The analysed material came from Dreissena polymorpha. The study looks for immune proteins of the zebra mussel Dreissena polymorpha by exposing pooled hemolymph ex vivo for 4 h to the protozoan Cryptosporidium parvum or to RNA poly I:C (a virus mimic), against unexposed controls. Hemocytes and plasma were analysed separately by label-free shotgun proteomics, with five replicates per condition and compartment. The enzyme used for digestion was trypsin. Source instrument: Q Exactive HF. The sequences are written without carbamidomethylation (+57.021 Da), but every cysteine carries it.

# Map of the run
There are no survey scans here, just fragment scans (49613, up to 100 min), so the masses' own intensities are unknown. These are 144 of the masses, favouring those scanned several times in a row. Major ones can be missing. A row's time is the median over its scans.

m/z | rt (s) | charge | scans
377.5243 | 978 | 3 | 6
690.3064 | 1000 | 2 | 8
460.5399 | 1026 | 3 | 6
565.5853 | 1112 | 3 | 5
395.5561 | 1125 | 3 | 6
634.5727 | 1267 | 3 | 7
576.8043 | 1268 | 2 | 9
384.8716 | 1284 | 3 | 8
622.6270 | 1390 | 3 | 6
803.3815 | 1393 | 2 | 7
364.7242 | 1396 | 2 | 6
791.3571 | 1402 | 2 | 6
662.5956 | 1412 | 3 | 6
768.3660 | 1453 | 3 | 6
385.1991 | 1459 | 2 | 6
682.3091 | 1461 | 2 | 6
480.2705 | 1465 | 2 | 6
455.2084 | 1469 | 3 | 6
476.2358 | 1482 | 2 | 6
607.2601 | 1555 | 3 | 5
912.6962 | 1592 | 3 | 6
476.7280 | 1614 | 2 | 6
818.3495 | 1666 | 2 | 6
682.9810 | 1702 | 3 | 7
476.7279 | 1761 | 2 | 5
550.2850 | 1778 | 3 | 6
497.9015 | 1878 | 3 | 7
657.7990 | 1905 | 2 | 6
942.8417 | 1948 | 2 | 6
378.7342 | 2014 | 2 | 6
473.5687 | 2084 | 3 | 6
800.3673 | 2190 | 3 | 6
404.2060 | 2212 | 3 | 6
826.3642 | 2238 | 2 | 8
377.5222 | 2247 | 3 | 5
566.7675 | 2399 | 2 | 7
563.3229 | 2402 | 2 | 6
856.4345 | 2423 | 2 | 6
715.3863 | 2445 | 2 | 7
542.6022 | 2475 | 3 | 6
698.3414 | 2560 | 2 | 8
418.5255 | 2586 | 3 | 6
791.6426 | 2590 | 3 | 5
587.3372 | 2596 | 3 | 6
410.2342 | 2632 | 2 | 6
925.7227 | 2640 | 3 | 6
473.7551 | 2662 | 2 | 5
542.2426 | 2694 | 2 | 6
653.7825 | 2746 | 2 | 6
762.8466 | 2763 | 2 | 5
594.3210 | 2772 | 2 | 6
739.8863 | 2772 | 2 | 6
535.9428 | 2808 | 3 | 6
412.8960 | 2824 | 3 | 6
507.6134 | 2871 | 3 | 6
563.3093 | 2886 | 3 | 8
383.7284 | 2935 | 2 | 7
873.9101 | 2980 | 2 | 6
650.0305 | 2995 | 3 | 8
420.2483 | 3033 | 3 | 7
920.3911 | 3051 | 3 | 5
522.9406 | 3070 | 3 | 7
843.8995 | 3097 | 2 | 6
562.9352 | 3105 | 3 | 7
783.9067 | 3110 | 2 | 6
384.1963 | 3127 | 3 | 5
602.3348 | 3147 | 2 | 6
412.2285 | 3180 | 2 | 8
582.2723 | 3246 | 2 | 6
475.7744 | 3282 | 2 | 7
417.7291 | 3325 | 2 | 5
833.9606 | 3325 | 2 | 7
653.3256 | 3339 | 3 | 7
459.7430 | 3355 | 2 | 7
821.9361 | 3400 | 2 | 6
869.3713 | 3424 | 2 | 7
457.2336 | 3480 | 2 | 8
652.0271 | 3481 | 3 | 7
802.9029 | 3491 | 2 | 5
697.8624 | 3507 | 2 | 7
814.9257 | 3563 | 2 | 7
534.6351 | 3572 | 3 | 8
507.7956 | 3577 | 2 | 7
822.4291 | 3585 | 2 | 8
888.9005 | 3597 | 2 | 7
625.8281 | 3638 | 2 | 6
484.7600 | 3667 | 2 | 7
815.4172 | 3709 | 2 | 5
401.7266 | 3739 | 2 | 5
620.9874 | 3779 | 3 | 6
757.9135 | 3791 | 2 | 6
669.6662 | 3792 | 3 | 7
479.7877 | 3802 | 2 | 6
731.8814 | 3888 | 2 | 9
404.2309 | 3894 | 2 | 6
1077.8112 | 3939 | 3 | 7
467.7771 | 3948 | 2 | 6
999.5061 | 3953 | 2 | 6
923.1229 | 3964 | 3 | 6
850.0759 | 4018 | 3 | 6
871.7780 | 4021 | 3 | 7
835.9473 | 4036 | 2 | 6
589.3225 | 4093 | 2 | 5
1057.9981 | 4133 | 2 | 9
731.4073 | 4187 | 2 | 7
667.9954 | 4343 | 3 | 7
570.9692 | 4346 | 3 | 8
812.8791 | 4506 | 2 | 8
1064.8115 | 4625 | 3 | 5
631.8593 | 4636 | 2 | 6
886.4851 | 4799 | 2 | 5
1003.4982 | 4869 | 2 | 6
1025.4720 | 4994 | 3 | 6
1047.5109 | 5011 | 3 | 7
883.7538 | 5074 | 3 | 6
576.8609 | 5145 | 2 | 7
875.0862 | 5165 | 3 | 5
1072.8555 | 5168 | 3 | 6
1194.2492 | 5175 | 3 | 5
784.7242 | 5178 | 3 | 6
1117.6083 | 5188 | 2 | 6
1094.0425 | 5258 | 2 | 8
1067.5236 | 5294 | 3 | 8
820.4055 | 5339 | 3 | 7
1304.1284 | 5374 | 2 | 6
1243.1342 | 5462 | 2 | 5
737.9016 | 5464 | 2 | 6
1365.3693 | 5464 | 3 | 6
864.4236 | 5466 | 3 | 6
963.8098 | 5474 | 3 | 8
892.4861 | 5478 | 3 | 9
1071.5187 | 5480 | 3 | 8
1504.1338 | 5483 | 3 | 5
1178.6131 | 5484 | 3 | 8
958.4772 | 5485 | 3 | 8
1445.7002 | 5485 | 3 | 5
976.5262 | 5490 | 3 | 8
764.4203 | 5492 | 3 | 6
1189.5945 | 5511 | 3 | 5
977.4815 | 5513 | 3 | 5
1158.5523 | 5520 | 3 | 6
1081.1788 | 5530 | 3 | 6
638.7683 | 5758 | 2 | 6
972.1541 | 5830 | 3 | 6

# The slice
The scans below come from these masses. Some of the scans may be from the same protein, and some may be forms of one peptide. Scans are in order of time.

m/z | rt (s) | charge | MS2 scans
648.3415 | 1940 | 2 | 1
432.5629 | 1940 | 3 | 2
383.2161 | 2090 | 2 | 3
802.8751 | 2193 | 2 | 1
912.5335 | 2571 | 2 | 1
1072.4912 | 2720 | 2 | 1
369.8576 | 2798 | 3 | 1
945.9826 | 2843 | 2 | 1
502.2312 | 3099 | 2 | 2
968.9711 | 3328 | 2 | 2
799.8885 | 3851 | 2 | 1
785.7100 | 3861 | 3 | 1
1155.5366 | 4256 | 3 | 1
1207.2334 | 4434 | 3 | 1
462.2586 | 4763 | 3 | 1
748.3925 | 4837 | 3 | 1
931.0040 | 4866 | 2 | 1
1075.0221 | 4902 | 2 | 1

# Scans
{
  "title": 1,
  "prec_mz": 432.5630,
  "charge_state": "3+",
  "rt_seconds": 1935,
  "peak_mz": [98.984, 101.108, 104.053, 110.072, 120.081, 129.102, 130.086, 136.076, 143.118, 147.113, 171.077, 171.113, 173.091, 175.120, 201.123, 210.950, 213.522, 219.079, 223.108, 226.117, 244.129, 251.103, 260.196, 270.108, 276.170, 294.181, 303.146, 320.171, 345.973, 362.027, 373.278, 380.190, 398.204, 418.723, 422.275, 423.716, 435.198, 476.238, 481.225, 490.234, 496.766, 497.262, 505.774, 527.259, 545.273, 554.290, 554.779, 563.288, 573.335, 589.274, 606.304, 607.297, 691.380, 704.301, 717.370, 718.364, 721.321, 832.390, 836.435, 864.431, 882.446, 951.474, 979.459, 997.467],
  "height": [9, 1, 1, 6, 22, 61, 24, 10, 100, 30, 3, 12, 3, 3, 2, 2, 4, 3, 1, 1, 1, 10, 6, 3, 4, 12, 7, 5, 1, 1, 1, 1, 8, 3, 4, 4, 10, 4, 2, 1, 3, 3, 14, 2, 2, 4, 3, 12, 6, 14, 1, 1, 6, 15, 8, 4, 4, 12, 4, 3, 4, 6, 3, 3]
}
Annotated peaks: 147.113 y1 +K | 294.181 y2 +F | 422.275 y3 +K | 691.380 y6 +PGD | 505.774 y8(2+) +YR | 563.288 y9(2+) +D | 171.113 b2 +GL | 380.190 b7(2+) | 129.102 y1-18 | 130.086 y1-17 | 276.170 y2-18 | 496.766 y8-18(2+) | 497.262 y8-17(2+) | 554.779 y9-17(2+) | 143.118 a2 | 244.129 DK internal | 270.108 PGD internal | 320.171 YR internal | 398.204 PGDK internal | 435.198 DYR internal | 545.273 PGDKF internal | 101.108 imm(K) | 120.081 imm(F) | 136.076 imm(Y)
Best match: GLDYRPGDKFK (99%)

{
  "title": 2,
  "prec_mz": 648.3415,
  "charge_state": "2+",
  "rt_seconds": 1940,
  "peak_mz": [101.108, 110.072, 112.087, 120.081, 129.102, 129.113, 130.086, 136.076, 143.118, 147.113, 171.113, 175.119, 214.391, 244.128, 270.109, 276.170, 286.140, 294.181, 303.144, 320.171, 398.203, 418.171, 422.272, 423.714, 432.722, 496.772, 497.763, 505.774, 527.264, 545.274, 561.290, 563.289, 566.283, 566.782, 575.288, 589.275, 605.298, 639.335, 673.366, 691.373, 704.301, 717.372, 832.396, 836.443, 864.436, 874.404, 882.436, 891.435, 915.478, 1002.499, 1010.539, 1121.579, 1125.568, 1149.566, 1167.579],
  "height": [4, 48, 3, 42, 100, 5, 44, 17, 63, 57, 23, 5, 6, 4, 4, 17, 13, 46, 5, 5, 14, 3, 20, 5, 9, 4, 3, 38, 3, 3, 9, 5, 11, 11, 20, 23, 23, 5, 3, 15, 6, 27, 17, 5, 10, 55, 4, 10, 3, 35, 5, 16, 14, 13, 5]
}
The same neutral mass as scan 1, in a different charge state and at about the same time. Shared peaks include that scan's b2, y1, y2, y3, y6, y8(2+) and y9(2+).
Annotated peaks: 147.113 y1 +K | 294.181 y2 +F | 422.272 y3 +K | 691.373 y6 +PGD | 1010.539 y8 +YR | 505.774 y8(2+) | 1125.568 y9 +D | 563.289 y9(2+) | 171.113 b2 +GL | 286.140 b3 +D | 605.298 b5 +YR | 874.404 b8 +PGD | 1002.499 b9 +K | 1149.566 b10 +F | 575.288 b10(2+) | 129.102 y1-18 | 130.086 y1-17 | 276.170 y2-18 | 673.366 y6-18 | 496.772 y8-18(2+) | 566.283 b10-18(2+) | 143.118 a2 | 1121.579 a10 | 639.335 parent-18(2+) | 244.128 DK internal | 270.109 PGD internal | 320.171 YR internal | 398.203 PGDK internal | 545.274 PGDKF internal | 101.108 imm(K) | 112.087 imm(R-17) | 120.081 imm(F) | 129.113 imm(R) | 136.076 imm(Y) | 566.782 b10-18(2+) 13C
Best match: GLDYRPGDKFK (99%)

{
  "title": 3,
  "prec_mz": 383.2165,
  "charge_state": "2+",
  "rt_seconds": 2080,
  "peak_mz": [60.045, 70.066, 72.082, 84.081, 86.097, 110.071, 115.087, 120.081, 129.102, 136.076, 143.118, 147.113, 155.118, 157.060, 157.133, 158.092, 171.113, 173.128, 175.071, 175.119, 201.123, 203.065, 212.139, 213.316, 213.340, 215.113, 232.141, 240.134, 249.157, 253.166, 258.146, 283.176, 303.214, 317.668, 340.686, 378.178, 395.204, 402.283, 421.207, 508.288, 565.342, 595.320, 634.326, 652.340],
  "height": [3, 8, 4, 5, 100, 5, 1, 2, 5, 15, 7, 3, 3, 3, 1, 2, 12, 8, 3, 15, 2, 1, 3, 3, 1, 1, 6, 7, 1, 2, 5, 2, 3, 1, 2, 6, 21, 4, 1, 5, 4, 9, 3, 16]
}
Annotated peaks: 175.119 y1 +R | 232.141 y2 +G | 395.204 y3 +Y | 508.288 y4 +L | 595.320 y5 +S | 652.340 y6 +G | 171.113 b2 +LG | 258.146 b3 +S | 158.092 y1-17 | 215.113 y2-17 | 378.178 y3-17 | 634.326 y6-18 | 317.668 y6-18(2+) | 240.134 b3-18 | 143.118 a2 | 173.128 SL-28 internal | 201.123 SL internal | 421.207 GSLY internal | 60.045 imm(S) | 86.097 imm(L/I) | 136.076 imm(Y)
Best match: LGSLYGR (98%)

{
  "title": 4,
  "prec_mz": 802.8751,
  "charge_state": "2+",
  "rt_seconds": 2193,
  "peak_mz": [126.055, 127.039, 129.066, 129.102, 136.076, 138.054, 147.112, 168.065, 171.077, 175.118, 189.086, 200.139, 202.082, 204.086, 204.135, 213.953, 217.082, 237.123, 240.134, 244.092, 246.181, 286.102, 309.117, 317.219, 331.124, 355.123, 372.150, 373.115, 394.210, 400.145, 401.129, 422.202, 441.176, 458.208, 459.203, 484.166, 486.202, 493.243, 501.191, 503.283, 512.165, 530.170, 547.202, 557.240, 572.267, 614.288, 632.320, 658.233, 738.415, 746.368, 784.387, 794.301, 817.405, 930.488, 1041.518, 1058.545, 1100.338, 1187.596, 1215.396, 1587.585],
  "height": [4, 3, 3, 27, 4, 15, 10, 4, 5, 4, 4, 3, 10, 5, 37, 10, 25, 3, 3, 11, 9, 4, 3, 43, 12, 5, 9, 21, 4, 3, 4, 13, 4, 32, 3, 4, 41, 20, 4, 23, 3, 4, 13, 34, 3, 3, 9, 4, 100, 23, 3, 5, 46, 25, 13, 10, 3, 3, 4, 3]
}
Annotated peaks: -
Best match: no peptide assigned

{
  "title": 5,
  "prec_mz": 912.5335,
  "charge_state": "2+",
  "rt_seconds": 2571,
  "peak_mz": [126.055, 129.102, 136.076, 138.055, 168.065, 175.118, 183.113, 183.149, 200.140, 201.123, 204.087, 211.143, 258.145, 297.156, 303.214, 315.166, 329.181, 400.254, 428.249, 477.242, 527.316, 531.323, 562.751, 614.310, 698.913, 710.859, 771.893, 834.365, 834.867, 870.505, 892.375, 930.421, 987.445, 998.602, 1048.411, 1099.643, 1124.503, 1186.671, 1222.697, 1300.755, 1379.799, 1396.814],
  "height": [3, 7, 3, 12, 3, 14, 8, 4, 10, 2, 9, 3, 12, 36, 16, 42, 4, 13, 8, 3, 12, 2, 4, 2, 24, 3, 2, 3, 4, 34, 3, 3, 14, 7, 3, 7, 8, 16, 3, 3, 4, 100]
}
Annotated peaks: 175.118 y1 +R | 303.214 y2 +K | 531.323 y4 +VE | 870.505 y7 +PIE | 998.602 y8 +K | 1099.643 y9 +T | 1186.671 y10 +S | 1396.814 y12 +PI | 698.913 y12(2+) | 201.123 b2 +VT | 315.166 b3 +N | 428.249 b4 +I | 1379.799 y12-17 | 183.113 b2-18 | 297.156 b3-18 | 400.254 a4 | 183.149 IP-28 internal | 211.143 IP internal | 527.316 PISTK internal
Best match: VTNIPISTKPIEVEKR (99%)
Looks chimeric with: SGIAEYSEDNAEDDLHGGMQHSQSR, charge 3, m/z 911.72; its peaks: 258.145 b3 | 329.181 b4 | 477.242 y4 | 930.421 y8 | 987.445 y9 | 1124.503 y10

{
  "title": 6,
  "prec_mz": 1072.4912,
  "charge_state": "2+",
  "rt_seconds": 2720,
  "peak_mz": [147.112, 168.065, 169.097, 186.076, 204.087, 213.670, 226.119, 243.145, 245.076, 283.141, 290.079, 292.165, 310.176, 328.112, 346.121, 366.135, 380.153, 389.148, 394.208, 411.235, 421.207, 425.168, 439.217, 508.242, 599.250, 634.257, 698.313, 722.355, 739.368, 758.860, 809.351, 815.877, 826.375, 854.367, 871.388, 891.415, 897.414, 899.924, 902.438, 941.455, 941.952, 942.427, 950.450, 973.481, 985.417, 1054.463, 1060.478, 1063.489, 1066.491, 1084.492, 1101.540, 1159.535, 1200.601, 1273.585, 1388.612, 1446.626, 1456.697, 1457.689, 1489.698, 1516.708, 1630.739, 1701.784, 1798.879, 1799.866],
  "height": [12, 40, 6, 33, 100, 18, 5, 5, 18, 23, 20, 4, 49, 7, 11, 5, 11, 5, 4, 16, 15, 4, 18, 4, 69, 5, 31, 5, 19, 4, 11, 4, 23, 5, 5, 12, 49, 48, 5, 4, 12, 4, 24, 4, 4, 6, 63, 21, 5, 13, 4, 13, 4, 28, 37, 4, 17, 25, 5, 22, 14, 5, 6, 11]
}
Annotated peaks: 147.112 y1 +K | 310.176 y2 +Y | 439.217 y3 +E | 599.250 y4 +C | 698.313 y5 +V | 826.375 y6 +Q | 897.414 y7 +A | 1060.478 y8 +Y | 1159.535 y9 +V | 1273.585 y10 +N | 1388.612 y11 +D | 1516.708 y12 +K | 758.860 y12(2+) | 1630.739 y13 +N | 815.877 y13(2+) | 1701.784 y14 +A | 899.924 y15(2+) +P | 950.450 y16(2+) +T | 245.076 b2 +ED | 346.121 b3 +T | 871.388 b8 | 985.417 b9 +N | 1084.492 b10 +V | 1446.626 b13 +YAQ | 292.165 y2-18 | 421.207 y3-18 | 809.351 y6-17 | 891.415 y15-17(2+) | 941.455 y16-18(2+) | 328.112 b3-18 | 425.168 b4-18 | 1066.491 b10-18 | 1063.489 parent-18(2+) | 169.097 PA internal | 243.145 NK internal | 283.141 PAN internal | 290.079 CE internal | 389.148 VCE internal | 411.235 PANK internal
Best match: EDTPANKDNVYAQVCEYK (90%)

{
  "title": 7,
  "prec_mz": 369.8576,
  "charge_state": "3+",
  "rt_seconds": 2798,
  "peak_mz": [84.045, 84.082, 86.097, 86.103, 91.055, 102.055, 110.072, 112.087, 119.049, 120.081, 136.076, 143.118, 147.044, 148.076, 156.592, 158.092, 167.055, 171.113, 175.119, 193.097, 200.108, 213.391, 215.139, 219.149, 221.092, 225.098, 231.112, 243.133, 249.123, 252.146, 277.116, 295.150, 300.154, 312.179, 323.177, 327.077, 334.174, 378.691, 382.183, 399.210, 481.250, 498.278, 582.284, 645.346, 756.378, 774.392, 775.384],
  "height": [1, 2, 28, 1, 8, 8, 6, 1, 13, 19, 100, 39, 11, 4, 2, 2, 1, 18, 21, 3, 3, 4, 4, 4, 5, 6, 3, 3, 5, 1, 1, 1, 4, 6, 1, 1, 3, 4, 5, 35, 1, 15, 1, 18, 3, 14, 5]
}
Annotated peaks: 175.119 y1 +R | 312.179 y2 +H | 156.592 y2(2+) | 399.210 y3 +S | 200.108 y3(2+) | 498.278 y4 +V | 645.346 y5 +F | 323.177 y5(2+) | 774.392 y6 +E | 221.092 b2 +YG | 334.174 b3 +L | 158.092 y1-17 | 295.150 y2-17 | 382.183 y3-17 | 481.250 y4-17 | 756.378 y6-18 | 378.691 y6-18(2+) | 193.097 a2 | 143.118 GL-28 internal | 171.113 GL internal | 215.139 LE-28 internal | 225.098 SH internal | 243.133 LE internal | 249.123 EF-28 internal | 277.116 EF internal | 300.154 GLE internal | 84.045 imm(E-18) | 86.097 imm(L/I) | 102.055 imm(E) | 110.072 imm(H) | 112.087 imm(R-17) | 120.081 imm(F) | 136.076 imm(Y)
Best match: YGLEFVSHR (99%)

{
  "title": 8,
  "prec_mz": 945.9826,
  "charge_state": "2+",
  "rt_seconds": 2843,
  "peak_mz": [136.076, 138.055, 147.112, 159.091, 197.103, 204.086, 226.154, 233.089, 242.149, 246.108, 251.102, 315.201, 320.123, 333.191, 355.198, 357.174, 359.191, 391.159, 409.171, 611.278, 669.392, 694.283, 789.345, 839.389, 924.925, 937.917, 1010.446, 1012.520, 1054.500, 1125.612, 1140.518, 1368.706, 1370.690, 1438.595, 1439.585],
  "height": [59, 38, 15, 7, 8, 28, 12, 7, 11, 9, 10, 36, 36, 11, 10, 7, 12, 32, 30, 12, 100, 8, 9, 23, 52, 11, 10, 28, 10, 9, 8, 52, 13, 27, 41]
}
Annotated peaks: 147.112 y1 +K | 315.201 y3 +PA | 669.392 y6 +PKE | 1012.520 y9 +VED | 1125.612 y10 +I | 1368.706 y13 +GDA | 251.102 b2 +YS | 409.171 b4 +SA | 233.089 b2-18 | 320.123 b3-18 | 391.159 b4-18 | 226.154 PK internal | 242.149 AIG internal | 246.108 SSA internal | 355.198 PKE internal | 357.174 AIGD internal | 359.191 SSAI internal | 136.076 imm(Y)
Best match: YSSAIGDAIVEDPKEPAK via the M+1 peak (90%)

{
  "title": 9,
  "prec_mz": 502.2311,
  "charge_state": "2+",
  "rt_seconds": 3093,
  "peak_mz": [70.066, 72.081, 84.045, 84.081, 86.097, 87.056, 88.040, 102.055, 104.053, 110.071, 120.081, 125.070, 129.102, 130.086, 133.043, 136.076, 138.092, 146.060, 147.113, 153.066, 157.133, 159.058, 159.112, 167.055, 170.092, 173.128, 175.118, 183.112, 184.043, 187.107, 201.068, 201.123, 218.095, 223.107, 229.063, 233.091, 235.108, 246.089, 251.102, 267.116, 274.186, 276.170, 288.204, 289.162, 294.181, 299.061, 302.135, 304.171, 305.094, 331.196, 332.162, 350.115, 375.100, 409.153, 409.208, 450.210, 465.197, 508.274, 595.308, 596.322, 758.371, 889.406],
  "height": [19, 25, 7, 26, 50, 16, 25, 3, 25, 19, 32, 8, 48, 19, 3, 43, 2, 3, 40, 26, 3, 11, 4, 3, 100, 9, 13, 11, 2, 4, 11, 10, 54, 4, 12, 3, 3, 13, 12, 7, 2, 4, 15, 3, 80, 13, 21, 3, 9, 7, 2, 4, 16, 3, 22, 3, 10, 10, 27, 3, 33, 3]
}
Annotated peaks: 147.113 y1 +K | 294.181 y2 +F | 409.208 y3 +D | 508.274 y4 +V | 595.308 y5 +S | 758.371 y6 +Y | 889.406 y7 +M | 246.089 b2 +NM | 409.153 b3 +Y | 129.102 y1-18 | 130.086 y1-17 | 276.170 y2-18 | 229.063 b2-17 | 87.056 a1 | 218.095 a2 | 159.112 SV-28 internal | 187.107 SV internal | 223.107 YS-28 internal | 233.091 YS-18 internal | 251.102 YS internal | 302.135 SVD internal | 465.197 YSVD internal | 72.081 imm(V) | 84.081 imm(K-17) | 88.040 imm(D) | 104.053 imm(M) | 120.081 imm(F) | 136.076 imm(Y)
Best match: NMYSVDFK (99%)

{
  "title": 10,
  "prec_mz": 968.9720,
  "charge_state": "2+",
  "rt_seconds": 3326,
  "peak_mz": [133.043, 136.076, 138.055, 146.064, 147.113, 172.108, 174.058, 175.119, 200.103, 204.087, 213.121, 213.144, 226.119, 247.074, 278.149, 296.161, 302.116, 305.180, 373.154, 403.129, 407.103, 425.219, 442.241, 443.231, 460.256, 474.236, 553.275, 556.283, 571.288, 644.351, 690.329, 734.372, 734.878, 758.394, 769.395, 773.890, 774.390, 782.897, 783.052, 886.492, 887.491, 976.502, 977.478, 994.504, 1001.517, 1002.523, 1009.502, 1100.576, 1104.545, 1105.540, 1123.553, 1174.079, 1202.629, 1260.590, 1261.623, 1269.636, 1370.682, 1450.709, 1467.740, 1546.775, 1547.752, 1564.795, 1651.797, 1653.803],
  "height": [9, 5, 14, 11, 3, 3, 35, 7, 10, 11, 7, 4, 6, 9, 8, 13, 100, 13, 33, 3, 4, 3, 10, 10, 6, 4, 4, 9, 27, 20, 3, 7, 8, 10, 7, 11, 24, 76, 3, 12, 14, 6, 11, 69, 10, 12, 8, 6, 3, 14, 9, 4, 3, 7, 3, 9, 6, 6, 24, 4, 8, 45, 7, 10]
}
Annotated peaks: 147.113 y1 +K | 305.180 y3 +GT | 442.241 y4 +H | 556.283 y5 +N | 769.395 y7 +NV | 994.504 y9 +PQ | 1269.636 y11 +FQ | 1370.682 y12 +T | 1467.740 y13 +P | 734.372 y13(2+) | 1564.795 y14 +P | 782.897 y14(2+) | 174.058 b1 +[Acetyl]-M | 302.116 b2 +Q | 373.154 b3 +A | 425.219 y4-17 | 976.502 y9-18 | 977.478 y9-17 | 1104.545 y10-18 | 1105.540 y10-17 | 553.275 y10-17(2+) | 1450.709 y13-17 | 1546.775 y14-18 | 1547.752 y14-17 | 773.890 y14-18(2+) | 774.390 y14-17(2+) | 146.064 a1 | 172.108 QA-28 internal | 200.103 QA internal | 226.119 QP internal | 278.149 PPT-18 internal | 296.161 PPT internal | 443.231 PPTF internal | 474.236 PTFQ internal | 571.288 PPTFQ internal | 690.329 PQNVNH internal | 734.878 y13(2+) 13C
Best match: [Acetyl]-MQAPPTFQPQNVNHGTK (99%)
Looks chimeric with: MDCSPNM[Oxidation]YHVASEYTVDKNPVWSR, charge 3, m/z 968.09; its peaks: 175.119 y1 | 247.074 b2 | 407.103 b3 | 644.351 y5 | 758.394 y6 | 886.492 y7 | 1001.517 y8

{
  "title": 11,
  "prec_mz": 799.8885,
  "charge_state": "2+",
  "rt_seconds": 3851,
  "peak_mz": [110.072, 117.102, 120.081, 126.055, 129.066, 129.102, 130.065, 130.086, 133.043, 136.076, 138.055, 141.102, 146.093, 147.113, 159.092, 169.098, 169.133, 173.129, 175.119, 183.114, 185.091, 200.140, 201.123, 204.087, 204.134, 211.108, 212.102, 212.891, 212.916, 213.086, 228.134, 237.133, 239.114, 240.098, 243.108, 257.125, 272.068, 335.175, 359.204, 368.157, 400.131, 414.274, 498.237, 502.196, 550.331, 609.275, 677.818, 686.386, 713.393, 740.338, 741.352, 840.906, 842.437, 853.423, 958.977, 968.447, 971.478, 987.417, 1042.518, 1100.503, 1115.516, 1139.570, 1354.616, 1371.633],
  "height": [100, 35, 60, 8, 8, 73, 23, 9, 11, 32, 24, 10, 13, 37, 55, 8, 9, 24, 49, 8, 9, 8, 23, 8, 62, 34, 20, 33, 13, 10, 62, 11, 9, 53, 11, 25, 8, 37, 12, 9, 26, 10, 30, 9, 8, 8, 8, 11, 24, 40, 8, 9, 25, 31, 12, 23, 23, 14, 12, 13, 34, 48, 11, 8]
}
Annotated peaks: 147.113 y1 +K | 204.134 y2 +G | 335.175 y3 +M | 498.237 y4 +Y | 740.338 y6 +NQ | 853.423 y7 +I | 968.447 y8 +D | 1115.516 y9 +F | 1371.633 y11 +QQ | 228.134 b2 +VQ | 129.102 y1-18 | 130.086 y1-17 | 609.275 y5-17 | 1354.616 y11-17 | 211.108 b2-17 | 200.140 a2 | 120.081 imm(F) | 136.076 imm(Y)
Best match: VQQQFDINQYMGK (99%)

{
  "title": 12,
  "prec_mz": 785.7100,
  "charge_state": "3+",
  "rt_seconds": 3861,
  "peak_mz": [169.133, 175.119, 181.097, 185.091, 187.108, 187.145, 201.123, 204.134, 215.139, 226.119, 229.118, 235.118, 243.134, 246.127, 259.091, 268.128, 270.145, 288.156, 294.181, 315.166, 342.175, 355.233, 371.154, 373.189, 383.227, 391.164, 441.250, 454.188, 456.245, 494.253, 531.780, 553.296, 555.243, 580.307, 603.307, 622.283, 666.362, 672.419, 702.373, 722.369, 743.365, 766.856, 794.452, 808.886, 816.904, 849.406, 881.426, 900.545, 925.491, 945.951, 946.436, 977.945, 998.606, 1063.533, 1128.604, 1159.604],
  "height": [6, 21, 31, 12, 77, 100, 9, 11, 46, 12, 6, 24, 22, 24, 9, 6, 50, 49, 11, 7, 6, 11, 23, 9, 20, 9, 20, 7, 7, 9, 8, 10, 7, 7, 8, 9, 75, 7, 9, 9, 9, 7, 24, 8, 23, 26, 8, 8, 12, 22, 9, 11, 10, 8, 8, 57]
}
Annotated peaks: 294.181 y2 +FK | 441.250 y3 +F | 666.362 y5 +PQ | 794.452 y6 +K | 925.491 y7 +M | 531.780 y8(2+) +H | 1159.604 y9 +P | 580.307 y9(2+) | 977.945 y15(2+) | 187.108 b2 +SV | 288.156 b3 +T | 766.856 y12-17(2+) | 945.951 y15-64(2+) | 270.145 b3-18 | 383.227 b4-18 | 187.145 TL-28 internal | 201.123 VT internal | 215.139 TL internal | 226.119 PQ internal | 235.118 PH internal | 243.134 LE internal | 259.091 EE internal | 373.189 PQF internal | 391.164 FEN internal | 494.253 PHMK internal
Best match: SVTLEEFENM[Oxidation]PHMKPQFFK (99%)

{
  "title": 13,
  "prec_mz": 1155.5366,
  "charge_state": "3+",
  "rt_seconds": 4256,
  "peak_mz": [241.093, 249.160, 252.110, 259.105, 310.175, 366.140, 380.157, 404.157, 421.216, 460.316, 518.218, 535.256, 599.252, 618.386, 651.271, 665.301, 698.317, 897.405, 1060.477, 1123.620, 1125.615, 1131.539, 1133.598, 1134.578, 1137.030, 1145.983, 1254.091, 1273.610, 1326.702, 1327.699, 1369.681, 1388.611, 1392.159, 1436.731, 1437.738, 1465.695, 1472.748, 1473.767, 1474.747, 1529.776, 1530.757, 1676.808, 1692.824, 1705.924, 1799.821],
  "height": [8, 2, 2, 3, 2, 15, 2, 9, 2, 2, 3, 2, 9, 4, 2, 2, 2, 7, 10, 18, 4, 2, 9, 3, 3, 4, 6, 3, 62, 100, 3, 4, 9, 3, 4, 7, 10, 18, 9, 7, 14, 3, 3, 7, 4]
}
Compared with scan 6, the neutral mass is about 1320.62 Da heavier. Shared peaks include that scan's y2, y4, y5, y7, y8, y10 and y11.
Annotated peaks: 310.175 y2 +YK | 599.252 y4 +CE | 698.317 y5 +V | 897.405 y7 +AQ | 1060.477 y8 +Y | 1273.610 y10 +NV | 1388.611 y11 +D | 1799.821 y15 | 1137.030 y19(2+) | 1254.091 y21(2+) +YA | 1392.159 y23(2+) +YI | 1465.695 y24(2+) +F | 259.105 b3 +NGS | 535.256 b5 +YI | 421.216 y3-18 | 241.093 b3-18 | 404.157 b4-18 | 518.218 b5-17 | 665.301 b6-17
Best match: NGSYIFYIYAKEDTPAN[Deamidated]KDNVYAQVCEYK (80%); or something else (20%)

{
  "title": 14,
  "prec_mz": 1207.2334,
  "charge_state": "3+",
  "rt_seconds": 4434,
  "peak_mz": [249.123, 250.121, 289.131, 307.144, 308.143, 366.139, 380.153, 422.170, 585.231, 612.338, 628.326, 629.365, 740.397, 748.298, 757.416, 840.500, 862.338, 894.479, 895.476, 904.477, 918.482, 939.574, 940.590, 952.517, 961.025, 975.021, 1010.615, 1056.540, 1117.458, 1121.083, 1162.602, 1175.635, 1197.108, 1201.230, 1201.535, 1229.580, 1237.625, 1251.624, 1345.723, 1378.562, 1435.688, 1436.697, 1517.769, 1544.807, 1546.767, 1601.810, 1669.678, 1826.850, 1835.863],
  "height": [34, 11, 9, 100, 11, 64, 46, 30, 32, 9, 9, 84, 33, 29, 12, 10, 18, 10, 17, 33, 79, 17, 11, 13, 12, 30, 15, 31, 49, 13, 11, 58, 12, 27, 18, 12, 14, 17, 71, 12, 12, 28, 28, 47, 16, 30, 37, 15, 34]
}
Annotated peaks: 307.144 y2 +CK | 422.170 y3 +D | 585.231 y4 +Y | 748.298 y5 +Y | 862.338 y6 +N | 1117.458 y9 +PSA | 1378.562 y11 +TC | 1669.678 y13 +YQ | 840.500 b8 | 939.574 b9 +V | 1010.615 b10 +A | 1345.723 b13 +GYD | 1544.807 b15 +AQ | 918.482 b18(2+) +GPH | 975.021 b19(2+) +I | 1056.540 b20(2+) +Y | 1435.688 b27(2+) | 289.131 y2-18 | 366.139 y5-17(2+) | 1162.602 b22-17(2+)
Best match: RPFGVGLLVAGYDAQGPHIYQTCPSANYYDCK via the M+2 peak (50%); or RPFGVGLLVAGYDAQGPHIYQ[Deamidated]TCPSANYYDCK via the M+1 peak (40%)
Deamidation and a 13C precursor both add about 1 Da.

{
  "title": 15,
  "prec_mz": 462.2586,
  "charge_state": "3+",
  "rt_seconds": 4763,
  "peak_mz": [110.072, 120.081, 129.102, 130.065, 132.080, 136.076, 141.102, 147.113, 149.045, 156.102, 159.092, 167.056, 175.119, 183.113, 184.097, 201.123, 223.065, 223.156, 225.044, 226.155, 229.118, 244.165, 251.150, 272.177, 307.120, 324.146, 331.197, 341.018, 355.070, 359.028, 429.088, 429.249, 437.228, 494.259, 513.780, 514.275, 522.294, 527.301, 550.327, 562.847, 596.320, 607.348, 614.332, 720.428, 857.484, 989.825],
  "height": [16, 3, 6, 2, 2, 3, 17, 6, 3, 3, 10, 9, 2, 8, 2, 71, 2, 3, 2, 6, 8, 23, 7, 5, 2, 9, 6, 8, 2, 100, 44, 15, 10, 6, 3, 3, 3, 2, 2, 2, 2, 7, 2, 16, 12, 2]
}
Annotated peaks: 147.113 y1 +K | 244.165 y2 +P | 331.197 y3 +S | 494.259 y4 +Y | 607.348 y5 +I | 720.428 y6 +L | 857.484 y7 +H | 429.249 y7(2+) | 522.294 y8(2+) +W | 229.118 b2 +DL | 129.102 y1-18 | 226.155 y2-18 | 513.780 y8-17(2+) | 201.123 a2 | 223.156 HL-28 internal | 251.150 HL internal | 324.146 WH internal | 437.228 IWH internal | 527.301 HLIY internal | 110.072 imm(H) | 136.076 imm(Y) | 159.092 imm(W)
Best match: DLIWHLIYSPK (99%)

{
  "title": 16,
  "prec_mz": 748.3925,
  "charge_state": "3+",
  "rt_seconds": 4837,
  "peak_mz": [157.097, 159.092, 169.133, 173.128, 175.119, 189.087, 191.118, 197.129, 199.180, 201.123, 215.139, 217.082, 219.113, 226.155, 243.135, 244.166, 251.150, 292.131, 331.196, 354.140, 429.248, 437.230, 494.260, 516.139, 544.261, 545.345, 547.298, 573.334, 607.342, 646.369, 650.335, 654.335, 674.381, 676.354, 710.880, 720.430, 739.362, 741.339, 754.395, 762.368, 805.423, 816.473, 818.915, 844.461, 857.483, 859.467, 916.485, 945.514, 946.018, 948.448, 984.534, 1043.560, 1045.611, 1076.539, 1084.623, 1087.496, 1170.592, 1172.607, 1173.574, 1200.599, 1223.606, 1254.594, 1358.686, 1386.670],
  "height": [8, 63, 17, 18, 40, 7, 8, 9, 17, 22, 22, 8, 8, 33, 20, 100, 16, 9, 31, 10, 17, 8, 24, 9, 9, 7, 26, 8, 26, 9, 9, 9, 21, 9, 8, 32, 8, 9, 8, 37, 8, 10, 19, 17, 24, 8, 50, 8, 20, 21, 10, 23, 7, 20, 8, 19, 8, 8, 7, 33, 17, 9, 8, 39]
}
Relative to scan 15, this peptide measures about 858.40 Da heavier. Recurring here: that scan's y2, y3, y4, y5, y6, y7 and y7(2+). Shifted by that mass: that scan's b2 to 1087.496 (b9 here).
Annotated peaks: 244.166 y2 +PK | 331.196 y3 +S | 494.260 y4 +Y | 607.342 y5 +I | 720.430 y6 +L | 857.483 y7 +H | 429.248 y7(2+) | 1043.560 y8 +W | 844.461 y13(2+) | 945.514 y15(2+) +TT | 217.082 b2 +TD | 354.140 b3 +H | 1087.496 b9 | 544.261 b9(2+) | 1200.599 b10 +I | 1386.670 b11 +W | 762.368 b12(2+) +H | 818.915 b13(2+) +L | 226.155 y2-18 | 157.097 y3-18(2+) | 189.087 a2 | 1172.607 a10 | 1358.686 a11 | 251.150 HL internal | 437.230 IWH internal | 159.092 imm(W)
Best match: TDHTTFRDLIWHLIYSPK (99%)

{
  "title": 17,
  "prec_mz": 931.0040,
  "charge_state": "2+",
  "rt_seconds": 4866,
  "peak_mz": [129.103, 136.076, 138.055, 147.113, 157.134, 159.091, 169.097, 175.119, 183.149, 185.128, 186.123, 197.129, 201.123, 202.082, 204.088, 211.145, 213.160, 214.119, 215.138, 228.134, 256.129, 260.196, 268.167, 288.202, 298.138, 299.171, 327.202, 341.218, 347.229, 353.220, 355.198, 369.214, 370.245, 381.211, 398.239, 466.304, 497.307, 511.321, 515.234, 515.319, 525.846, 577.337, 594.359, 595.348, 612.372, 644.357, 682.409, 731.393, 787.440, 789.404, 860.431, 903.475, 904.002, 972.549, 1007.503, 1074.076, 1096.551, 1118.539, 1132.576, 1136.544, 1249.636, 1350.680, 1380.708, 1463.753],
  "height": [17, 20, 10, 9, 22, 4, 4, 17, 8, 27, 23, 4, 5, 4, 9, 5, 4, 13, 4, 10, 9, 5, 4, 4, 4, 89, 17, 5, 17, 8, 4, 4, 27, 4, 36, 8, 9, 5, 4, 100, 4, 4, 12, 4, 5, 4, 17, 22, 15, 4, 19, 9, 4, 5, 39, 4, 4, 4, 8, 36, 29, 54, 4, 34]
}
Annotated peaks: -
Best match: none found

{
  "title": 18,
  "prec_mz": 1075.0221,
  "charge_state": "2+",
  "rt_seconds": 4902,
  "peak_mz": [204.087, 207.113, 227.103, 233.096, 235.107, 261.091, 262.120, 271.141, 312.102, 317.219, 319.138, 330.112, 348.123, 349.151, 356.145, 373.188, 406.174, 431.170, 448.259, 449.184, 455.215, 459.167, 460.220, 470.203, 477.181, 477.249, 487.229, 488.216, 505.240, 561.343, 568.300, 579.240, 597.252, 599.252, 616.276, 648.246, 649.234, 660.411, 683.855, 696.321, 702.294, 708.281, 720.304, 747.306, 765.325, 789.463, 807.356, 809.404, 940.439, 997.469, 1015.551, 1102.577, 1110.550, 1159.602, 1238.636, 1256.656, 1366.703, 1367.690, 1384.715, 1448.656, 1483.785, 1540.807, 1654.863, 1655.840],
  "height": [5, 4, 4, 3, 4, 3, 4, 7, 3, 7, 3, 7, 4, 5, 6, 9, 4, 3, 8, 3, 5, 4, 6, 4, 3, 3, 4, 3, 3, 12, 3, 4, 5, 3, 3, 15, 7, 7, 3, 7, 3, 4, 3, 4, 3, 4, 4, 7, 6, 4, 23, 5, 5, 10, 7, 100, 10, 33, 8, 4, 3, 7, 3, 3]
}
Annotated peaks: 317.219 y3 +GLK | 448.259 y4 +M | 561.343 y5 +L | 660.411 y6 +V | 1015.551 y9 +PEE | 1102.577 y10 +S | 1159.602 y11 +G | 1256.656 y12 +P | 1384.715 y13 +Q | 1483.785 y14 +V | 1540.807 y15 +G | 1654.863 y16 +N | 261.091 b2 +EM | 348.123 b3 +S | 765.325 b7 | 1238.636 y12-18 | 1366.703 y13-18 | 1367.690 y13-17 | 683.855 y13-18(2+) | 330.112 b3-18 | 477.181 b4-18 | 648.246 b6-18 | 649.234 b6-17 | 233.096 a2 | 207.113 SF-28 internal | 227.103 PE internal | 235.107 SF internal | 262.120 FN internal | 271.141 NGV internal | 319.138 FNG internal | 349.151 SFN internal | 356.145 PEE internal | 406.174 SFNG internal | 455.215 PEEV internal | 568.300 PEEVL internal | 597.252 PGSPEE internal
Best match: EMSFNGVQPGSPEEVLMGLK (99%)

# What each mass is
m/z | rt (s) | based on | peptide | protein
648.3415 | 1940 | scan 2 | GLDYRPGDKFK | Transglutaminase-like domain-containing protein (A0A9D4EVQ6)
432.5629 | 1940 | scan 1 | GLDYRPGDKFK | Transglutaminase-like domain-containing protein (A0A9D4EVQ6)
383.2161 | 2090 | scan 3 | LGSLYGR | Transglutaminase-like domain-containing protein (A0A9D4EVQ6)
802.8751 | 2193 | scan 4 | not assigned | -
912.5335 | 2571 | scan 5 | VTNIPISTKPIEVEKR | Transglutaminase-like domain-containing protein (A0A9D4EVQ6)
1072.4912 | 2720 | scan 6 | EDTPANKDNVYAQVCEYK | Transglutaminase-like domain-containing protein (A0A9D4EVQ6)
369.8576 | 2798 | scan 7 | YGLEFVSHR | Transglutaminase-like domain-containing protein (A0A9D4EVQ6)
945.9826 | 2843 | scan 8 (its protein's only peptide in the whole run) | YSSAIGDAIVEDPKEPAK via the M+1 peak | Apolipoprotein D (A0A9D4D684) (rests on one peptide)
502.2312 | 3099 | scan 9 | NMYSVDFK | Transglutaminase-like domain-containing protein (A0A9D4EVQ6)
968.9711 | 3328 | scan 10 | [Acetyl]-MQAPPTFQPQNVNHGTK | Transglutaminase-like domain-containing protein (A0A9D4EVQ6)
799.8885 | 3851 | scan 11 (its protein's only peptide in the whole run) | VQQQFDINQYMGK | Apolipoprotein D (A0A9D4D684) (rests on one peptide)
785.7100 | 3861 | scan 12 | SVTLEEFENM[Oxidation]PHMKPQFFK | Transglutaminase-like domain-containing protein (A0A9D4EVQ6)
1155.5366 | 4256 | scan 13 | NGSYIFYIYAKEDTPAN[Deamidated]KDNVYAQVCEYK (uncertain) | Transglutaminase-like domain-containing protein (A0A9D4EVQ6), if the peptide is right
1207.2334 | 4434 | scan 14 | RPFGVGLLVAGYDAQGPHIYQTCPSANYYDCK via the M+2 peak (uncertain) | Proteasome subunit alpha type (A0A9D4HZ59)
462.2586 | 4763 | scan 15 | DLIWHLIYSPK | Transglutaminase-like domain-containing protein (A0A9D4EVQ6)
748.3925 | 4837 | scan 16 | TDHTTFRDLIWHLIYSPK | Transglutaminase-like domain-containing protein (A0A9D4EVQ6)
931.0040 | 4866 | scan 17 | not assigned | -
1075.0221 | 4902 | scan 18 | EMSFNGVQPGSPEEVLMGLK | Transglutaminase-like domain-containing protein (A0A9D4EVQ6)

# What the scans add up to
- Scans 1, 2, 3, 5, 6, 7, 9, 10, 12, 15, 16 and 18: 11 peptides of Transglutaminase-like domain-containing protein (DPMN_165243, A0A9D4EVQ6). These scans cover residues 1-17, 51-68, 87-94, 139-149, 580-595, 696-715, 827-854, 930-947 and 1268-1274 of its 1299 residues. Scan 13 may belong here too.
- Scans 8 and 11: 2 peptides of Apolipoprotein D (DPMN_046107, A0A9D4D684). These scans cover residues 33-45 and 89-106 of its 192 residues.